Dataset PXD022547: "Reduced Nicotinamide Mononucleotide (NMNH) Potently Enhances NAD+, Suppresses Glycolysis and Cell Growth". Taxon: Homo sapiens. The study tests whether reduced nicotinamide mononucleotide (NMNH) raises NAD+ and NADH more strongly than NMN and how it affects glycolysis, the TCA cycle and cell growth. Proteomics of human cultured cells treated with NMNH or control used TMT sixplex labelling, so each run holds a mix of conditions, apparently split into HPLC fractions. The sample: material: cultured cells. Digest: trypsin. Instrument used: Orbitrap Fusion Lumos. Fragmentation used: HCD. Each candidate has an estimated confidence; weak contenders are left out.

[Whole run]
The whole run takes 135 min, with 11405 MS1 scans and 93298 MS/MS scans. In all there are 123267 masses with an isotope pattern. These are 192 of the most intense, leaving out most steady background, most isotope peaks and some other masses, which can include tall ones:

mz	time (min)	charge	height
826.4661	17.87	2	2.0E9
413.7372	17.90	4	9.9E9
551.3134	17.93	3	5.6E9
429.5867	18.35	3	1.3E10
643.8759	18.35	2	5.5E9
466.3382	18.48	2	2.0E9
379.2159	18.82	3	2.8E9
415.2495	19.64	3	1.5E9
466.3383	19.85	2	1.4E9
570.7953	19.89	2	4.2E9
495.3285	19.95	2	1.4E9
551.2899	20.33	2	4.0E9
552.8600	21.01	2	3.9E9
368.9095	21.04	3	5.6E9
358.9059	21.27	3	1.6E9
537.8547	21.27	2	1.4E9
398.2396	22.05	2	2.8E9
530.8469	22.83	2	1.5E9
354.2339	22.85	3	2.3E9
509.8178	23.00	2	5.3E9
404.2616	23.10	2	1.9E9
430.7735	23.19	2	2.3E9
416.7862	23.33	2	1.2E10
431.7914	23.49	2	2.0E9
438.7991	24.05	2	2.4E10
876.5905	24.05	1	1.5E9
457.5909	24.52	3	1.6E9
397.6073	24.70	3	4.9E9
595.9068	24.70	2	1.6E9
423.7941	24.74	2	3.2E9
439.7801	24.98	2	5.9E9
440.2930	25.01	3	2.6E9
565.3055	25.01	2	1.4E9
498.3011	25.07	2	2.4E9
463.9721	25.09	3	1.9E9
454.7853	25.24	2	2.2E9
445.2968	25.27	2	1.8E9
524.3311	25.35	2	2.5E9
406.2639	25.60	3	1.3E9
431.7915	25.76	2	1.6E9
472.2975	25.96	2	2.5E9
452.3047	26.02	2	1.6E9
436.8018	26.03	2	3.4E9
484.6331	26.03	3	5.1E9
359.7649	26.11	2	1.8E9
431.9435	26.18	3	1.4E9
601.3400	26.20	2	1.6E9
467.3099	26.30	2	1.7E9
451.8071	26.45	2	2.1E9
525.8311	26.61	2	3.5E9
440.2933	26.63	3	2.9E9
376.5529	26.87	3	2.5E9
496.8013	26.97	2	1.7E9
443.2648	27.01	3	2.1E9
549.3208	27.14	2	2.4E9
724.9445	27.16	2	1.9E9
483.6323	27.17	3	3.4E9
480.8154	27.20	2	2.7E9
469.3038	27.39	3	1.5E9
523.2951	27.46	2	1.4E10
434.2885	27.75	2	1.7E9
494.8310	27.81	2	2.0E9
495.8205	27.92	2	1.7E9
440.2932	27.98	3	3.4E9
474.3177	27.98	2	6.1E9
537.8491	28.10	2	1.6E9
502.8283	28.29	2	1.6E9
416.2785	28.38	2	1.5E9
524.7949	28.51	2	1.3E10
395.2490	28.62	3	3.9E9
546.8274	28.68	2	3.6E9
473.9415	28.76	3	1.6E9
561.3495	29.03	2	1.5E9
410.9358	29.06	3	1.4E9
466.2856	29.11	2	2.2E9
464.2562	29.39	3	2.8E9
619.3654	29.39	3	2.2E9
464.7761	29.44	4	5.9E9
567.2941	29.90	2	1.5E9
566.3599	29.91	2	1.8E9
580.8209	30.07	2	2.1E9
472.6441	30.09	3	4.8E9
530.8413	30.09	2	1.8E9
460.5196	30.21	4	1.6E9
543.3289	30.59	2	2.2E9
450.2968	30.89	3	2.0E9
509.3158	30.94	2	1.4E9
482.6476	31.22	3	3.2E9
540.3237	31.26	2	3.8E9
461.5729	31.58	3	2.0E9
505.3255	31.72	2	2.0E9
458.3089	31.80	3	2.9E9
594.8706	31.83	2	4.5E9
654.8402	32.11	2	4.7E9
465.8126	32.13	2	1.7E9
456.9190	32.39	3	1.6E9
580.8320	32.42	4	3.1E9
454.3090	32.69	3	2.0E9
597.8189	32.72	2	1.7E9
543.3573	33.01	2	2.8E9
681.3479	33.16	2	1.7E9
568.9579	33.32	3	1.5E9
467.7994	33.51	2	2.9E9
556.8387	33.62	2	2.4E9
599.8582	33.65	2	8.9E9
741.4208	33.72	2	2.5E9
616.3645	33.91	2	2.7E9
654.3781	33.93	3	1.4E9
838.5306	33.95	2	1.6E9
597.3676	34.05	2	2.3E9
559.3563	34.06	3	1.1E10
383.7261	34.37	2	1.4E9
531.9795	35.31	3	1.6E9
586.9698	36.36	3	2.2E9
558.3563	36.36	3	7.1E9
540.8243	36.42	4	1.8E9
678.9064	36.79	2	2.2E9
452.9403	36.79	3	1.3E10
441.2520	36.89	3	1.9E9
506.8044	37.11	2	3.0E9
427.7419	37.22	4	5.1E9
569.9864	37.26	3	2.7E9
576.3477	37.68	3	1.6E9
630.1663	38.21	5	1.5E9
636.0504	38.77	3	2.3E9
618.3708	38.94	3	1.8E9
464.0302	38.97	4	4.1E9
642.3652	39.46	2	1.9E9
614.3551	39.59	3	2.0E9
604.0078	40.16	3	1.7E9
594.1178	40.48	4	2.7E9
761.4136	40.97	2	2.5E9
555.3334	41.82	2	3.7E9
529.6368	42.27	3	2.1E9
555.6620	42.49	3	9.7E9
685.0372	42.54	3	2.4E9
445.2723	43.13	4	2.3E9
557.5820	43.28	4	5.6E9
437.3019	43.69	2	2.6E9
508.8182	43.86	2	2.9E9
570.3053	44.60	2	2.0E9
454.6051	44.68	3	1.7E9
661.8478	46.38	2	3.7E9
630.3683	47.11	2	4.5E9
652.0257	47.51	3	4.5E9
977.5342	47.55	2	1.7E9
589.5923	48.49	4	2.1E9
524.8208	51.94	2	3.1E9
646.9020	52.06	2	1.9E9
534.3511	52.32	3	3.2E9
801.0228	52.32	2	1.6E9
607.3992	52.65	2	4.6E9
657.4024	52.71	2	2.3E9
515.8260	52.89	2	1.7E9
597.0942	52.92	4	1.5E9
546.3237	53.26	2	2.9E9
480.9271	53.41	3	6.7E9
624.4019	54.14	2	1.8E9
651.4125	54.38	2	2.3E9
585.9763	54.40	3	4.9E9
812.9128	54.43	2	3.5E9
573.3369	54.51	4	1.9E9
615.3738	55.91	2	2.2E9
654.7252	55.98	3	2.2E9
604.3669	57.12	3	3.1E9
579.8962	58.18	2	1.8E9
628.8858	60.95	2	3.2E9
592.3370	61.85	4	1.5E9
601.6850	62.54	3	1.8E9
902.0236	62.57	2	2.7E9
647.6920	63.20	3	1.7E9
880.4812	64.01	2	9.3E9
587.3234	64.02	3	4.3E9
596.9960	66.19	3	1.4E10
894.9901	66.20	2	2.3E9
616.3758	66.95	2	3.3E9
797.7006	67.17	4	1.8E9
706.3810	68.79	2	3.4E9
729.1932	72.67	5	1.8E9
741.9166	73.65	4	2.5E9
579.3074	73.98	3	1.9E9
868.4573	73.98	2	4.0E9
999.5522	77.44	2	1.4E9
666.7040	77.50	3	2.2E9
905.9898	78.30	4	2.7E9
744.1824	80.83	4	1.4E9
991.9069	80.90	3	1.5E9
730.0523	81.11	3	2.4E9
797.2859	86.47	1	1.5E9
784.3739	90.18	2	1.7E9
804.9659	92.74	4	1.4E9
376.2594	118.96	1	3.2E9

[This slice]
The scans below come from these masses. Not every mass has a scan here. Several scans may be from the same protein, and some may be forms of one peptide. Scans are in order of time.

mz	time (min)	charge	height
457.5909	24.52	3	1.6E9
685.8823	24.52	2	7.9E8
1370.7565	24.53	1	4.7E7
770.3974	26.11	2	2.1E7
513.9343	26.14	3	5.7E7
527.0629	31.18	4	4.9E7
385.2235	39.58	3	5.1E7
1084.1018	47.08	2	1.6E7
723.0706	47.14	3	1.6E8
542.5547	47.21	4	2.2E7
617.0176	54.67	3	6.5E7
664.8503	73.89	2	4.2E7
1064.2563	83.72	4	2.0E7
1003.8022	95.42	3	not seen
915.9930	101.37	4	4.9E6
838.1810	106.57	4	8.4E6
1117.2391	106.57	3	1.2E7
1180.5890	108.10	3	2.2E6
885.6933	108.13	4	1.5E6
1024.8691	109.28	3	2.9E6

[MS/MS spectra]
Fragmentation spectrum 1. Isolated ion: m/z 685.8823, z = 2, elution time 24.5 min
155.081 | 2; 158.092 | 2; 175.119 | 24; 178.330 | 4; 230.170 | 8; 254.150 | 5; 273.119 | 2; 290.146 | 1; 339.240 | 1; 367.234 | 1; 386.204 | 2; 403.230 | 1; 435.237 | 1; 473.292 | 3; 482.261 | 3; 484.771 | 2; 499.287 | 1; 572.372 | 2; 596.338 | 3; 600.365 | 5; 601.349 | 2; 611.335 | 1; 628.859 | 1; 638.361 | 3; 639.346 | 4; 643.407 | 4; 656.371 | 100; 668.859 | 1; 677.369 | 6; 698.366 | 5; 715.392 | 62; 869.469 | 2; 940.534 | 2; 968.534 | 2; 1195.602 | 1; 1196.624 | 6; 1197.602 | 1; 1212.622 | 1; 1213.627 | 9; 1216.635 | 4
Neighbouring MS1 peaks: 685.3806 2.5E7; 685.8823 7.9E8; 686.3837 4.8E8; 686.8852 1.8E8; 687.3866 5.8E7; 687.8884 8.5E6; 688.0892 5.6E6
Peak identities: y(1) +R = 175.119, y(2) +D = 290.146, y(3) +L = 403.230, y(6) +PGV = 656.371, y(7)++ +D = 386.204, y(9)++ +QK[TMT6plex] = 628.859, b(3) +NQK[TMT6plex] = 600.365, b(4) +D = 715.392, b(6) +PG = 869.469, b(6)++ = 435.237, b(7) +V = 968.534, b(7)++ = 484.771, y(1)-NH3 = 158.092, y(2)-NH3 = 273.119, y(6)-H2O = 638.361, y(6)-NH3 = 639.346, b(4)-NH3 = 698.366, a(3) = 572.372, a(7) = 940.534, p-NH3++ = 677.369, int. PG = 155.081, int. PGV = 254.150, int. PGVL = 367.234, int. K[TMT6plex]D = 473.292, int. PGVLD = 482.261, int. QK[TMT6plex]D = 601.349, whole tag = 230.170
Candidate peptides:
1) NQK[TMT6plex]DPGVLDR | 99%

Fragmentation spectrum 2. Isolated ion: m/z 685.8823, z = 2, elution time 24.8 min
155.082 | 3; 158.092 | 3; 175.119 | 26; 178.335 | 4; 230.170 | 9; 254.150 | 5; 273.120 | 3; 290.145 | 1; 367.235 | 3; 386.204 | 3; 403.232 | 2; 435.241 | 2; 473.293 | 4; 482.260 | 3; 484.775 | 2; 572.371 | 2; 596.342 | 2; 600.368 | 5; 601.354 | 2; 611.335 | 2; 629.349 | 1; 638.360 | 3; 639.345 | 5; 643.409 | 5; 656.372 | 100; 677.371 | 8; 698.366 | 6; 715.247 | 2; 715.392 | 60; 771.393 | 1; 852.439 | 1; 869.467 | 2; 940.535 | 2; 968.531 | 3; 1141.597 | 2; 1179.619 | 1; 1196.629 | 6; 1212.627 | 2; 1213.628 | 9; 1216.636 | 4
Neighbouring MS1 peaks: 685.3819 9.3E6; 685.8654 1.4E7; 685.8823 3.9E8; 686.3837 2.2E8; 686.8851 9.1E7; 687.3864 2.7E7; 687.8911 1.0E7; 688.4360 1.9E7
The same precursor as scan 1 and at about the same time. Shared peaks include scan 1's b(6)++, b(7), b(7)++, y(1), y(2), y(3), y(6) and y(7)++.
Peak identities: y(1) +R = 175.119, y(2) +D = 290.145, y(3) +L = 403.232, y(6) +PGV = 656.372, y(7) +D = 771.393, y(7)++ = 386.204, b(3) +NQK[TMT6plex] = 600.368, b(4) +D = 715.392, b(6) +PG = 869.467, b(6)++ = 435.241, b(7) +V = 968.531, b(7)++ = 484.775, b(9) +LD = 1196.629, y(1)-NH3 = 158.092, y(2)-NH3 = 273.120, y(6)-H2O = 638.360, y(6)-NH3 = 639.345, b(4)-NH3 = 698.366, b(6)-NH3 = 852.439, b(9)-NH3 = 1179.619, a(3) = 572.371, a(7) = 940.535, p-NH3++ = 677.371, int. PG = 155.082, int. PGV = 254.150, int. PGVL = 367.235, int. K[TMT6plex]D = 473.293, int. PGVLD = 482.260, int. QK[TMT6plex]D = 601.354, whole tag = 230.170
Candidate peptides:
1) NQK[TMT6plex]DPGVLDR | 99%

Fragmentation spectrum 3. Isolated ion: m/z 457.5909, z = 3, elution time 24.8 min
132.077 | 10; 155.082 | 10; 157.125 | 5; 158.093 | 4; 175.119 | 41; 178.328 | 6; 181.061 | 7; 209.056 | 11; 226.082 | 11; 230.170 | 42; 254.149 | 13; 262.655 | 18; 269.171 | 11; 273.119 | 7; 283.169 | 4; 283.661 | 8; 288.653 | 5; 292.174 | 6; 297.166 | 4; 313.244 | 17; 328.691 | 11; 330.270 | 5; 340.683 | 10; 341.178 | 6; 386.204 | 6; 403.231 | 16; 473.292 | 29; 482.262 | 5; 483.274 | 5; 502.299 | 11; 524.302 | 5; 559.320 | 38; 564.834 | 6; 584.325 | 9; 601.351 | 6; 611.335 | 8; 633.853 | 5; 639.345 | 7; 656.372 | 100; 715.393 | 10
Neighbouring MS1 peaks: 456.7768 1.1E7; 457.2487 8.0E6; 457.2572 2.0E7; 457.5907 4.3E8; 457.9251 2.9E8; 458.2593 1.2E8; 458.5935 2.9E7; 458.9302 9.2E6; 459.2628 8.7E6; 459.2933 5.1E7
Same neutral mass as scan 1, at another charge and at about the same time. Shared peaks include scan 1's b(4), y(1), y(3), y(6) and y(7)++.
Peak identities: y(1) +R = 175.119, y(3) +LD = 403.231, y(4) +V = 502.299, y(5) +G = 559.320, y(6) +P = 656.372, y(6)++ = 328.691, y(7)++ +D = 386.204, y(8)++ +K[TMT6plex] = 564.834, b(4) = 715.393, y(1)-NH3 = 158.093, y(2)-NH3 = 273.119, y(6)-NH3 = 639.345, b(2)-NH3 = 226.082, b(3)-NH3++ = 292.174, int. PG = 155.082, int. PGV = 254.149, int. K[TMT6plex]D = 473.292, int. PGVLD = 482.262, int. QK[TMT6plex]D = 601.351, whole tag = 230.170
Candidate peptides:
1) NQK[TMT6plex]DPGVLDR | 99%

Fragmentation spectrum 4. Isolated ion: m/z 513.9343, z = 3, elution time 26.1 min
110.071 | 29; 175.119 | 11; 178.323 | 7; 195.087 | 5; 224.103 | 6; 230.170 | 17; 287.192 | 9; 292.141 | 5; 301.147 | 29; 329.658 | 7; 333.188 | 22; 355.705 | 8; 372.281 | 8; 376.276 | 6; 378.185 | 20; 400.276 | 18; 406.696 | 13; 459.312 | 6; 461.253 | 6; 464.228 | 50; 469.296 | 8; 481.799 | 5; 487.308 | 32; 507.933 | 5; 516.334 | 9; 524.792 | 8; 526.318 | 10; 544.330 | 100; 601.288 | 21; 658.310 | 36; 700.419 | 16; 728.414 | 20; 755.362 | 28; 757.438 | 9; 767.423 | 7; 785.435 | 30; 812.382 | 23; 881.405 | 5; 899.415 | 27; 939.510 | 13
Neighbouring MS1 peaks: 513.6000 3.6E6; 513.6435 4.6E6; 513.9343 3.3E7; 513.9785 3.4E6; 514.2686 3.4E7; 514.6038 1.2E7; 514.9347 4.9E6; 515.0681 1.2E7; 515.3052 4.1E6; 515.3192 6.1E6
Peak identities: y(1) +R = 175.119, y(3) +AS = 333.188, y(4) +M = 464.228, y(5) +H = 601.288, y(5)++ = 301.147, y(6) +G = 658.310, y(6)++ = 329.658, y(7) +P = 755.362, y(7)++ = 378.185, y(8) +G = 812.382, y(8)++ = 406.696, y(9) +S = 899.415, b(1) +[TMT6plex]-G = 287.192, b(2) +L = 400.276, b(3) +S = 487.308, b(4) +G = 544.330, b(6) +PS = 728.414, b(7) +G = 785.435, b(9) +PG = 939.510, y(4)-NH3++ = 224.103, y(5)-H2O++ = 292.141, y(9)-H2O = 881.405, b(3)-H2O = 469.296, b(4)-H2O = 526.318, b(7)-H2O = 767.423, a(2) = 372.281, a(3) = 459.312, a(4) = 516.334, a(6) = 700.419, a(7) = 757.438, p-H2O+++ = 507.933, int. GH = 195.087, H immonium = 110.071, whole tag = 230.170
Candidate peptides:
1) [TMT6plex]-GLSGPSGPGHMASR | 99%

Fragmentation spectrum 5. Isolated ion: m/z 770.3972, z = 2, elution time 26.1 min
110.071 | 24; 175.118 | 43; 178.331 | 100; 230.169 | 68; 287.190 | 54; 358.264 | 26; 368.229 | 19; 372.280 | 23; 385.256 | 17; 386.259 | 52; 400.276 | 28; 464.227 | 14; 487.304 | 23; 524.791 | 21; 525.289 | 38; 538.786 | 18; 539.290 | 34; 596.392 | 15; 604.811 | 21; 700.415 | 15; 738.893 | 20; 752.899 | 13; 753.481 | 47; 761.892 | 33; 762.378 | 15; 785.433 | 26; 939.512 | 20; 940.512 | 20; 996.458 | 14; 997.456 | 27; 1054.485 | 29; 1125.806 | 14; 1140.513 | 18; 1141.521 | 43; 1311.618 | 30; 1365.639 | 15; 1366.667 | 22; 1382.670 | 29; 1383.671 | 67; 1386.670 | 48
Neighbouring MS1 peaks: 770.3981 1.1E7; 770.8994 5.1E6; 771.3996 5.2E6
The same neutral mass as scan 4, in a different charge state and at about the same time. Shared peaks include scan 4's b(1), b(2), b(3), b(7), b(9), y(1) and y(4).
Peak identities: y(1) +R = 175.118, y(4) +MAS = 464.227, y(10) = 996.458, y(12) +SG = 1140.513, b(1) +[TMT6plex]-G = 287.190, b(2) +L = 400.276, b(3) +S = 487.304, b(7) = 785.433, b(9) +PG = 939.512, b(10)++ +H = 538.786, a(2) = 372.280, H immonium = 110.071, whole tag = 230.169, b(9) M+1 = 940.512
Candidate peptides:
1) [TMT6plex]-GLSGPSGPGHMASR | 99%

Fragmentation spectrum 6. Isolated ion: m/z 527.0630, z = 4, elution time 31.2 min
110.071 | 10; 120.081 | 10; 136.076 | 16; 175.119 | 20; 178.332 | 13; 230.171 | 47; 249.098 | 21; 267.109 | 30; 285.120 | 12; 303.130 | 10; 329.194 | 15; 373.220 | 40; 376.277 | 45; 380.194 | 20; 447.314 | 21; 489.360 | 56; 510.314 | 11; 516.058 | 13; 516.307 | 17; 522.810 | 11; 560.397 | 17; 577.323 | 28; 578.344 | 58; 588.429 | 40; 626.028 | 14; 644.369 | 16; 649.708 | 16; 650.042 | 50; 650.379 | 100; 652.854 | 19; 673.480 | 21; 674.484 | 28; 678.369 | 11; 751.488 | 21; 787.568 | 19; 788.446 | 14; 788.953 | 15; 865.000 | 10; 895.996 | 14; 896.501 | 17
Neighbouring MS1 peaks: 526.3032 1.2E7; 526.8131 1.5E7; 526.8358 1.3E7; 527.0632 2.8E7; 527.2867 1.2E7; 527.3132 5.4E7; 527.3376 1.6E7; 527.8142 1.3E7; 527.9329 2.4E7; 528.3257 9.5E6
Peak identities: y(1) +R = 175.119, y(3) +TP = 373.220, y(9)+++ = 510.314, y(11)++ +AE = 865.000, b(3) +[TMT6plex]-FAE = 577.323, b(4) +T = 678.369, b(9)+++ = 578.344, b(11)+++ +TP = 644.369, p-NH3++++ = 522.810, F immonium = 120.081, whole tag = 230.171
Candidate peptides:
1) [TMT6plex]-FAETQPK[TMT6plex]K[TMT6plex]DTPR | 90%

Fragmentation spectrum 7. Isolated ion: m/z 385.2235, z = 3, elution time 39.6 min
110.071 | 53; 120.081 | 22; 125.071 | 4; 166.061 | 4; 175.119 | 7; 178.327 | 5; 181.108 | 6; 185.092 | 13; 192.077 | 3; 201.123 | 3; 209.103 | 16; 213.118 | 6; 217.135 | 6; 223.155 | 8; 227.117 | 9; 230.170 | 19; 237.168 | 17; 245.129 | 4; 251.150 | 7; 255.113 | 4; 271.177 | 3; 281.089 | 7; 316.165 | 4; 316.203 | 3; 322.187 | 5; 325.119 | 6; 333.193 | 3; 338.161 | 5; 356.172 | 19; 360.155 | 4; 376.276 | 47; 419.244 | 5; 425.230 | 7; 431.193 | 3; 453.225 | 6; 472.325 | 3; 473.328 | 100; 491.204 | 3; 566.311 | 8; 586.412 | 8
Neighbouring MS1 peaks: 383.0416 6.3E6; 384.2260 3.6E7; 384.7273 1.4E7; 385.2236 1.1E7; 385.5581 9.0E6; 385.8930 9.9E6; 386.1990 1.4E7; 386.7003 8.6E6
Peak identities: y(1) +K[TMT6plex] = 376.276, y(2) +P = 473.328, y(2)++ = 237.168, y(3) +L = 586.412, b(3) +DPF = 360.155, b(4) +A = 431.193, a(2) = 185.092, int. AH-CO = 181.108, int. AH = 209.103, int. PF-CO = 217.135, int. HL-CO = 223.155, int. PF = 245.129, int. HL = 251.150, int. PFA = 316.165, int. AHL = 322.187, int. FAH = 356.172, int. AHLP = 419.244, int. PFAH = 453.225, int. PFAHL = 566.311, H immonium = 110.071, F immonium = 120.081, whole tag = 230.170
Candidate peptides:
1) DPFAHLPK[TMT6plex] | 95%

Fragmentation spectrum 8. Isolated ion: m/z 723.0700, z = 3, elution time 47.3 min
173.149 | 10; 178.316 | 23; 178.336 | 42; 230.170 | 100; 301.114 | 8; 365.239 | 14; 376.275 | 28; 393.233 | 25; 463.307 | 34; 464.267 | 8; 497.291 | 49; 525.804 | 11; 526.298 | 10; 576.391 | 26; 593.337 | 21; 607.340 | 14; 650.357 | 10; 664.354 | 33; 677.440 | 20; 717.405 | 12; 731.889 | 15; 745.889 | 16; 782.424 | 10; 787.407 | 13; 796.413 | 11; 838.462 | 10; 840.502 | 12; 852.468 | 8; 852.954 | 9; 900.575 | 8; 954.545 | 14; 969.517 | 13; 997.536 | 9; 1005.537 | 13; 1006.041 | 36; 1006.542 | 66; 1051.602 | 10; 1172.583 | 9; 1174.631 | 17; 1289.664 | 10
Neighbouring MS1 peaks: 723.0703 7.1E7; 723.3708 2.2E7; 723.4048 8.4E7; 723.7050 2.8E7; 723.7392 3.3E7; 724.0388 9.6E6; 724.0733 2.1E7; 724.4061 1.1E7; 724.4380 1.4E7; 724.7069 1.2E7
Peak identities: y(1) +K[TMT6plex] = 376.275, y(2) +S = 463.307, y(3) +L = 576.391, y(4) +T = 677.440, y(5) +Y = 840.502, y(6) +N = 954.545, y(8) +GY = 1174.631, y(9) +D = 1289.664, y(11)++ +GK[TMT6plex] = 852.468, b(1) +[TMT6plex]-Y = 393.233, b(2) +A = 464.267, b(5)++ +GK[TMT6plex]D = 497.291, b(6)++ +G = 525.804, b(7)++ +Y = 607.340, b(8)++ +N = 664.354, b(9)++ +Y = 745.889, b(10)++ +T = 796.413, b(11)++ +L = 852.954, b(10)-H2O++ = 787.407, a(1) = 365.239, p-NH3+++ = 717.405, whole tag = 230.170
Candidate peptides:
1) [TMT6plex]-YAGK[TMT6plex]DGYNYTLSK[TMT6plex] | 99%

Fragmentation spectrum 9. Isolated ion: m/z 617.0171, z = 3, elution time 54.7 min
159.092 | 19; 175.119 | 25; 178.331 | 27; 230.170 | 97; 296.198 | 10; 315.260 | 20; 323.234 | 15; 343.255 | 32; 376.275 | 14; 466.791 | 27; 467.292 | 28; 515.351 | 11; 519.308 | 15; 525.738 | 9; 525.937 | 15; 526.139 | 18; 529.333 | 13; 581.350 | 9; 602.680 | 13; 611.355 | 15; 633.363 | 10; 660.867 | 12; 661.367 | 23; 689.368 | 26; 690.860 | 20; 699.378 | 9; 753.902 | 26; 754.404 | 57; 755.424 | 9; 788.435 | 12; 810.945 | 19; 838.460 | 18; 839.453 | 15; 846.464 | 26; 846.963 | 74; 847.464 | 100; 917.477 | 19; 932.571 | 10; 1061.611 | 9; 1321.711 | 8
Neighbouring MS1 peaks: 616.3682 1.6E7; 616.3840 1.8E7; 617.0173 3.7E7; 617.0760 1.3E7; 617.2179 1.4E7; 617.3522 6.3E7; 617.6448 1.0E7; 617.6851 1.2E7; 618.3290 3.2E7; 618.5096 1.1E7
Peak identities: y(1) +R = 175.119, y(3)++ +IK[TMT6plex] = 323.234, y(6) +TGE = 932.571, y(6)++ = 466.791, y(7) +E = 1061.611, y(9)++ +C[Carbamidomethyl]V = 660.867, y(10)++ +W = 753.902, b(1) +[TMT6plex]-L = 343.255, b(2) +W = 529.333, b(3) +C[Carbamidomethyl] = 689.368, b(4) +V = 788.435, b(5) +E = 917.477, y(2)-NH3 = 515.351, a(1) = 315.260, a(3) = 661.367, W immonium = 159.092, whole tag = 230.170, y(6)++ M+1 = 467.292
Candidate peptides:
1) [TMT6plex]-LWC[Carbamidomethyl]VETGEIK[TMT6plex]R | 99%

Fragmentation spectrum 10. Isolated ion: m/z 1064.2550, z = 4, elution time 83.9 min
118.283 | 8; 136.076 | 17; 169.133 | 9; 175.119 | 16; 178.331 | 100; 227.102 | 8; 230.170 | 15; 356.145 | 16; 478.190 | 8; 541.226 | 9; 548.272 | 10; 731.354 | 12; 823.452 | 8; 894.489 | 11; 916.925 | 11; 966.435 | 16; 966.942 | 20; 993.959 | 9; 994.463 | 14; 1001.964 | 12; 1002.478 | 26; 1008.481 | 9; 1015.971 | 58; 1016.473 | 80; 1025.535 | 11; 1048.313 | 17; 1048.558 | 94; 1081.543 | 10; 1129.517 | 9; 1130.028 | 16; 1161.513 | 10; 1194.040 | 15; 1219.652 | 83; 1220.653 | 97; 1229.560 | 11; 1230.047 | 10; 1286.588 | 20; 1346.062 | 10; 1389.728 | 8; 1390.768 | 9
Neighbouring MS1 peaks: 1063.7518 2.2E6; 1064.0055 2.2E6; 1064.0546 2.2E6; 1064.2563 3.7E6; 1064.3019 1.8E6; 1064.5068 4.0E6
Peak identities: no ion series assigned
Candidate peptides: unknown

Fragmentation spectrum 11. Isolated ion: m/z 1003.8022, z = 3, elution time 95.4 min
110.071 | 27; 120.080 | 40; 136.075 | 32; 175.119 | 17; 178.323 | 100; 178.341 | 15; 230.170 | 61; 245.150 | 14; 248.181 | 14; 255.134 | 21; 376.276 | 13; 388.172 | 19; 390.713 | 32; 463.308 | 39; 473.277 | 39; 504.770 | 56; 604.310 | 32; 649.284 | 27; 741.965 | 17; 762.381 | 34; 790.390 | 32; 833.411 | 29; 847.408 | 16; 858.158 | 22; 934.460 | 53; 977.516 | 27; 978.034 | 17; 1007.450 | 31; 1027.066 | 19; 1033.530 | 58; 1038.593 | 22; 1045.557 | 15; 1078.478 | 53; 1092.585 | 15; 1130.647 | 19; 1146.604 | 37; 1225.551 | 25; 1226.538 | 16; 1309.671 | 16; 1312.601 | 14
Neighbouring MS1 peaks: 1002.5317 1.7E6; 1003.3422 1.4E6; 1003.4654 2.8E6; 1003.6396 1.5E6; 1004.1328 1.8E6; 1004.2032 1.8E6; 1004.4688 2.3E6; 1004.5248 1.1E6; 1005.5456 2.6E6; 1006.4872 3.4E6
Peak identities: y(1) +R = 175.119, y(7) = 762.381, y(8) +A = 833.411, y(9) +T = 934.460, y(10) +V = 1033.530, y(11) +I = 1146.604, y(12) +Y = 1309.671, b(2) +[TMT6plex]-GW = 473.277, b(3) +M = 604.310, b(4) +W = 790.390, b(5) +G = 847.408, b(6) +C[Carbamidomethyl] = 1007.450, b(7) +A = 1078.478, b(8) +F = 1225.551, b(9) +S = 1312.601, F immonium = 120.080, Y immonium = 136.075, whole tag = 230.170
Candidate peptides:
1) [TMT6plex]-GWMWGC[Carbamidomethyl]AFSGDSQYIVTASSDNLAR with an M+1 precursor | 99%

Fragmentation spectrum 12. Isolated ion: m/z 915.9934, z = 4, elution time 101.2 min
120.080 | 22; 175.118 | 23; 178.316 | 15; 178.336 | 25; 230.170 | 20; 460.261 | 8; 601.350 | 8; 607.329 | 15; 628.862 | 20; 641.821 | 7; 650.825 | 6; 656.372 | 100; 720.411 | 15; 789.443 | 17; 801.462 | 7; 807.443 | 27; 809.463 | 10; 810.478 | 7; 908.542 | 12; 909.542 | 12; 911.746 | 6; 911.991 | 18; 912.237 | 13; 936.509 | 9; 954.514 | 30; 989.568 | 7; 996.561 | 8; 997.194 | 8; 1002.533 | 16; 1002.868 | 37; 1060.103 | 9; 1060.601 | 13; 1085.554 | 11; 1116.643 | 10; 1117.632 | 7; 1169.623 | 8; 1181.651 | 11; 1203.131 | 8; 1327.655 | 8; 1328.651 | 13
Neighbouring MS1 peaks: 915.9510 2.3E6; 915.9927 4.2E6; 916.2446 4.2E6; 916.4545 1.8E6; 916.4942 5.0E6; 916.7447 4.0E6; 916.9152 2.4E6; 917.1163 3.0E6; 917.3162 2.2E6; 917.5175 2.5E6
Against scan 1, this peptide measures about 2290.19 Da heavier. Shared peaks include that scan's y(1), y(6) and y(9)++.
Peak identities: y(1) +R = 175.118, y(6) = 656.372, y(9)++ +QK[TMT6plex]D = 628.862, y(15)++ = 1060.103, y(16)++ +L = 1116.643, b(2) +[TMT6plex]-TE = 460.261, b(3) +F = 607.329, b(4) +L = 720.411, b(5) +S = 807.443, b(6) +F = 954.514, b(7) +M = 1085.554, b(17)++ = 1203.131, b(20)+++ +QK[TMT6plex]D = 1002.533, b(5)-H2O = 789.443, b(6)-H2O = 936.509, p-NH3++++ = 911.746, int. K[TMT6plex]N[Deamidated]Q = 601.350, F immonium = 120.080, whole tag = 230.170, p-NH3++++ M+1 = 911.991, p-NH3++++ M+2 = 912.237, b(20)+++ M+1 = 1002.868, y(15)++ M+1 = 1060.601
Candidate peptides:
1) [TMT6plex]-TEFLSFMNTELAAFTK[TMT6plex]N[Deamidated]QK[TMT6plex]DPGVLDR | 85%

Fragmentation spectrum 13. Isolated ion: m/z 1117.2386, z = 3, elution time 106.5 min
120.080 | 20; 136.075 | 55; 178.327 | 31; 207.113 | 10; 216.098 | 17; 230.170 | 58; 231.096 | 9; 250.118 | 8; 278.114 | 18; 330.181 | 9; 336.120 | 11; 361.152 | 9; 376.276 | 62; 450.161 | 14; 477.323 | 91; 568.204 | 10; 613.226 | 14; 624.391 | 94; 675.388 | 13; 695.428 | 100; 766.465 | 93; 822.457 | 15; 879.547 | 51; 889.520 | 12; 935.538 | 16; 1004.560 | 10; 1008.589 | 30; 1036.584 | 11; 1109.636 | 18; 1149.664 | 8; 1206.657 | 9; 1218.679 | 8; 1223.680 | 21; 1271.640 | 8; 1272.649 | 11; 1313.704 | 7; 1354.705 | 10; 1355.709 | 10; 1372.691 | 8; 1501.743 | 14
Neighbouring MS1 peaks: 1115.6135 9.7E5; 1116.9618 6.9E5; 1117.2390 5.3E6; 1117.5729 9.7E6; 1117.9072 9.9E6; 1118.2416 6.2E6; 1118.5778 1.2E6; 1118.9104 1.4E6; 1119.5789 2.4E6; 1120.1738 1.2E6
Peak identities: y(1) +K[TMT6plex] = 376.276, y(2) +T = 477.323, y(3) +F = 624.391, y(4) +A = 695.428, y(5) +A = 766.465, y(6) +L = 879.547, y(7) +E = 1008.589, y(8) +T = 1109.636, y(9) +N = 1223.680, b(3) +DGY = 336.120, b(4) +N = 450.161, b(5) +Y = 613.226, b(9) = 1271.640, b(10) +T = 1372.691, b(11) +E = 1501.743, y(9)-NH3 = 1206.657, int. NT = 216.098, int. TE = 231.096, int. YN-CO = 250.118, int. YN = 278.114, int. SK[TMT6plex]TE = 675.388, F immonium = 120.080, Y immonium = 136.075, whole tag = 230.170, b(9) M+1 = 1272.649
Candidate peptides:
1) DGYNYTLSK[TMT6plex]TEFLSFMNTELAAFTK[TMT6plex] | 99%

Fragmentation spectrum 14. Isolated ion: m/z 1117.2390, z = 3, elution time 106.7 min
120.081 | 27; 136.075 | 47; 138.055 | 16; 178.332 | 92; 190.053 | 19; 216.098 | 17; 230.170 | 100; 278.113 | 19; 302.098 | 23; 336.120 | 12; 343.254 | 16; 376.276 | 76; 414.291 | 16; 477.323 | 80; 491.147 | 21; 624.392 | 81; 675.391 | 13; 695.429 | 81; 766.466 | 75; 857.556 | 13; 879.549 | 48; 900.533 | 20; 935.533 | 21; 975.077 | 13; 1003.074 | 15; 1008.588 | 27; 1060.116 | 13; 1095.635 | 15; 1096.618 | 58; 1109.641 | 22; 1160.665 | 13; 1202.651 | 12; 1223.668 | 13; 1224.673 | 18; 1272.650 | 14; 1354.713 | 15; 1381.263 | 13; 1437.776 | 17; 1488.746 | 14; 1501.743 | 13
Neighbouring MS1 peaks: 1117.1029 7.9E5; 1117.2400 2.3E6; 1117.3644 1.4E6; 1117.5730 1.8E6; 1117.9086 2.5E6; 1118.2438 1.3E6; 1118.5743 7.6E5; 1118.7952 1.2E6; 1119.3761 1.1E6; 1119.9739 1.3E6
Same precursor as scan 13 and at about the same time. Shared peaks include scan 13's y(1), y(2), y(3), y(4), y(5), y(6), y(7) and y(8).
Peak identities: y(1) +K[TMT6plex] = 376.276, y(2) +T = 477.323, y(3) +F = 624.392, y(4) +A = 695.429, y(5) +A = 766.466, y(6) +L = 879.549, y(7) +E = 1008.588, y(8) +T = 1109.641, y(10) +MN = 1354.713, b(3) +DGY = 336.120, b(11) = 1501.743, int. NT = 216.098, int. YN = 278.113, int. SK[TMT6plex]TE = 675.391, F immonium = 120.081, Y immonium = 136.075, whole tag = 230.170
Candidate peptides:
1) DGYNYTLSK[TMT6plex]TEFLSFMNTELAAFTK[TMT6plex] | 99%

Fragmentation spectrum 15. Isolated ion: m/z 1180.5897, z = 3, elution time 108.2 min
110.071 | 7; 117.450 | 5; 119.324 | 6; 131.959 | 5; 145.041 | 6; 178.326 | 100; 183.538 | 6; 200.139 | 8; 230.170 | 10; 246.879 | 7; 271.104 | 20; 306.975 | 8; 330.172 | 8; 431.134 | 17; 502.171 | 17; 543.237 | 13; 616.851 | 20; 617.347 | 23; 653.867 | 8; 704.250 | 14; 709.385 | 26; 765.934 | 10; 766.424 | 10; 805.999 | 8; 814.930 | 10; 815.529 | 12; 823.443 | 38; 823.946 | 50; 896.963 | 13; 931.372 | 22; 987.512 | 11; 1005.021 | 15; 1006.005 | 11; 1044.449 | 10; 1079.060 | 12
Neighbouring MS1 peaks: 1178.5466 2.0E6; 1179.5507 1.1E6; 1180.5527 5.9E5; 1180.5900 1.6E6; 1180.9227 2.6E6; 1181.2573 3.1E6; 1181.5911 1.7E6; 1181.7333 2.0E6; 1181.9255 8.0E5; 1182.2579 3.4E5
Peak identities: y(2) +HD = 271.104, y(3) +C[Carbamidomethyl] = 431.134, y(4) +A = 502.171, y(6) +AM = 704.250, y(9) +GGL = 931.372, y(10) +I = 1044.449, b(3) +[TMT6plex]-K[TMT6plex]LD = 815.529, b(7)++ = 616.851, b(9)++ +GQ = 709.385, b(10)++ +L = 765.934, b(11)++ +D = 823.443, b(12)++ +F = 896.963, b(14)++ +SE = 1005.021, b(11)-NH3++ = 814.930, H immonium = 110.071, whole tag = 230.170, b(7)++ M+1 = 617.347, b(11)++ M+1 = 823.946
Candidate peptides:
1) [TMT6plex]-K[TMT6plex]LDTNSDGQLDFSEFLNLIGGLAMAC[Carbamidomethyl]HD | 90%

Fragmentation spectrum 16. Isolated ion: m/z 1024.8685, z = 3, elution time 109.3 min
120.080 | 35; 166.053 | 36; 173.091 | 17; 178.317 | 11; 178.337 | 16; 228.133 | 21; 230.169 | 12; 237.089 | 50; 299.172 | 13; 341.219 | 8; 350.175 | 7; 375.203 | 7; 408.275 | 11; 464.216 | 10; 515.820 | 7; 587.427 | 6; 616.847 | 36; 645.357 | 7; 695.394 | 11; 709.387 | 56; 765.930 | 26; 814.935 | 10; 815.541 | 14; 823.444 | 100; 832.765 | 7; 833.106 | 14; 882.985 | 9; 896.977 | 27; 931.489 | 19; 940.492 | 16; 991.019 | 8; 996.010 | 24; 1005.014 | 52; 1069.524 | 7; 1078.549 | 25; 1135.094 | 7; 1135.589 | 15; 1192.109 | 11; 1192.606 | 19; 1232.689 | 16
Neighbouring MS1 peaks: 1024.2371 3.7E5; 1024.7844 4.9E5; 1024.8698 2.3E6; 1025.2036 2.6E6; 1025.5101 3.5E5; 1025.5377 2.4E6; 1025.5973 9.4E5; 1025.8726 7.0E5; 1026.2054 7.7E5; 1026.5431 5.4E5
Relative to scan 15, the neutral mass is about 467.16 Da lighter. Recurring here: scan 15's b(3), b(7)++, b(9)++, b(10)++, b(11)++, b(12)++ and b(14)++. Shifted by that mass: scan 15's y(6) to 237.089 (y(2) here), y(9) to 464.216 (y(5) here).
Peak identities: y(1) +M[Oxidation] = 166.053, y(2) +A = 237.089, y(3) +L = 350.175, y(5) +GG = 464.216, b(1) +[TMT6plex]-K[TMT6plex] = 587.427, b(3) +LD = 815.541, b(3)++ = 408.275, b(5)++ +TN = 515.820, b(7) +SD = 1232.689, b(7)++ = 616.847, b(8)++ +G = 645.357, b(9)++ +Q = 709.387, b(10)++ +L = 765.930, b(11)++ +D = 823.444, b(12)++ +F = 896.977, b(13)++ +S = 940.492, b(14)++ +E = 1005.014, b(15)++ +F = 1078.549, b(16)++ +L = 1135.094, b(17)++ +N = 1192.109, y(2)-CH4SO = 173.091, b(11)-NH3++ = 814.935, b(13)-H2O++ = 931.489, b(14)-H2O++ = 996.010, int. LN = 228.133, int. GQL = 299.172, int. LNL = 341.219, int. FLN = 375.203, F immonium = 120.080, whole tag = 230.169, b(16)++ M+1 = 1135.589, b(17)++ M+1 = 1192.606
Candidate peptides:
1) [TMT6plex]-K[TMT6plex]LDTNSDGQLDFSEFLNLIGGLAM[Oxidation] | 99%

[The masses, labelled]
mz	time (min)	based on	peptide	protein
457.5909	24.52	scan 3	NQK[TMT6plex]DPGVLDR	S100A11
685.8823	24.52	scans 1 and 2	NQK[TMT6plex]DPGVLDR	S100A11
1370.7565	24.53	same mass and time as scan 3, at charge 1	NQK[TMT6plex]DPGVLDR	S100A11
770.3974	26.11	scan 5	[TMT6plex]-GLSGPSGPGHMASR	SAFB2
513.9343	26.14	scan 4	[TMT6plex]-GLSGPSGPGHMASR	SAFB2
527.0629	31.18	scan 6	[TMT6plex]-FAETQPK[TMT6plex]K[TMT6plex]DTPR	EEF1G
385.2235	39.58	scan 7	DPFAHLPK[TMT6plex]	EEF1G
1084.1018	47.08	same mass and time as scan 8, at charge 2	[TMT6plex]-YAGK[TMT6plex]DGYNYTLSK[TMT6plex]	S100A11
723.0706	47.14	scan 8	[TMT6plex]-YAGK[TMT6plex]DGYNYTLSK[TMT6plex]	S100A11
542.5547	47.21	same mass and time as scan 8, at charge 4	[TMT6plex]-YAGK[TMT6plex]DGYNYTLSK[TMT6plex]	S100A11
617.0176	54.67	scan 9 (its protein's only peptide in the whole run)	[TMT6plex]-LWC[Carbamidomethyl]VETGEIK[TMT6plex]R	MLST8 (rests on one peptide)
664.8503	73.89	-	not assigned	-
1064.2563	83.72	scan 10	not assigned	-
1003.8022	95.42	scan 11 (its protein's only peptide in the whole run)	[TMT6plex]-GWMWGC[Carbamidomethyl]AFSGDSQYIVTASSDNLAR with an M+1 precursor	MLST8 (rests on one peptide)
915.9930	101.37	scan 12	[TMT6plex]-TEFLSFMNTELAAFTK[TMT6plex]N[Deamidated]QK[TMT6plex]DPGVLDR	S100A11
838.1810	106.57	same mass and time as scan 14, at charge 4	DGYNYTLSK[TMT6plex]TEFLSFMNTELAAFTK[TMT6plex]	S100A11
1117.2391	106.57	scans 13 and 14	DGYNYTLSK[TMT6plex]TEFLSFMNTELAAFTK[TMT6plex]	S100A11
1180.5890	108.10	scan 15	[TMT6plex]-K[TMT6plex]LDTNSDGQLDFSEFLNLIGGLAMAC[Carbamidomethyl]HD	S100A11
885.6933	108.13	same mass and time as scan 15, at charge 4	[TMT6plex]-K[TMT6plex]LDTNSDGQLDFSEFLNLIGGLAMAC[Carbamidomethyl]HD	S100A11
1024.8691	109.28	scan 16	[TMT6plex]-K[TMT6plex]LDTNSDGQLDFSEFLNLIGGLAM[Oxidation]	S100A11

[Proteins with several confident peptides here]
- Scans 1, 2, 3, 8, 12, 13, 14, 15 and 16: 6 peptides of Protein S100-A11 (S100A11, P31949). These scans cover residues 24-62 and 66-93 of its 105 residues.
- Scans 6 and 7: 2 peptides of Elongation factor 1-gamma (EEF1G, P26641). These scans cover residues 221-232 and 278-285 of its 437 residues.
- Scans 9 and 11: 2 peptides of Target of rapamycin complex subunit LST8 (MLST8, Q9BVC4). These scans cover residues 271-306 of its 326 residues.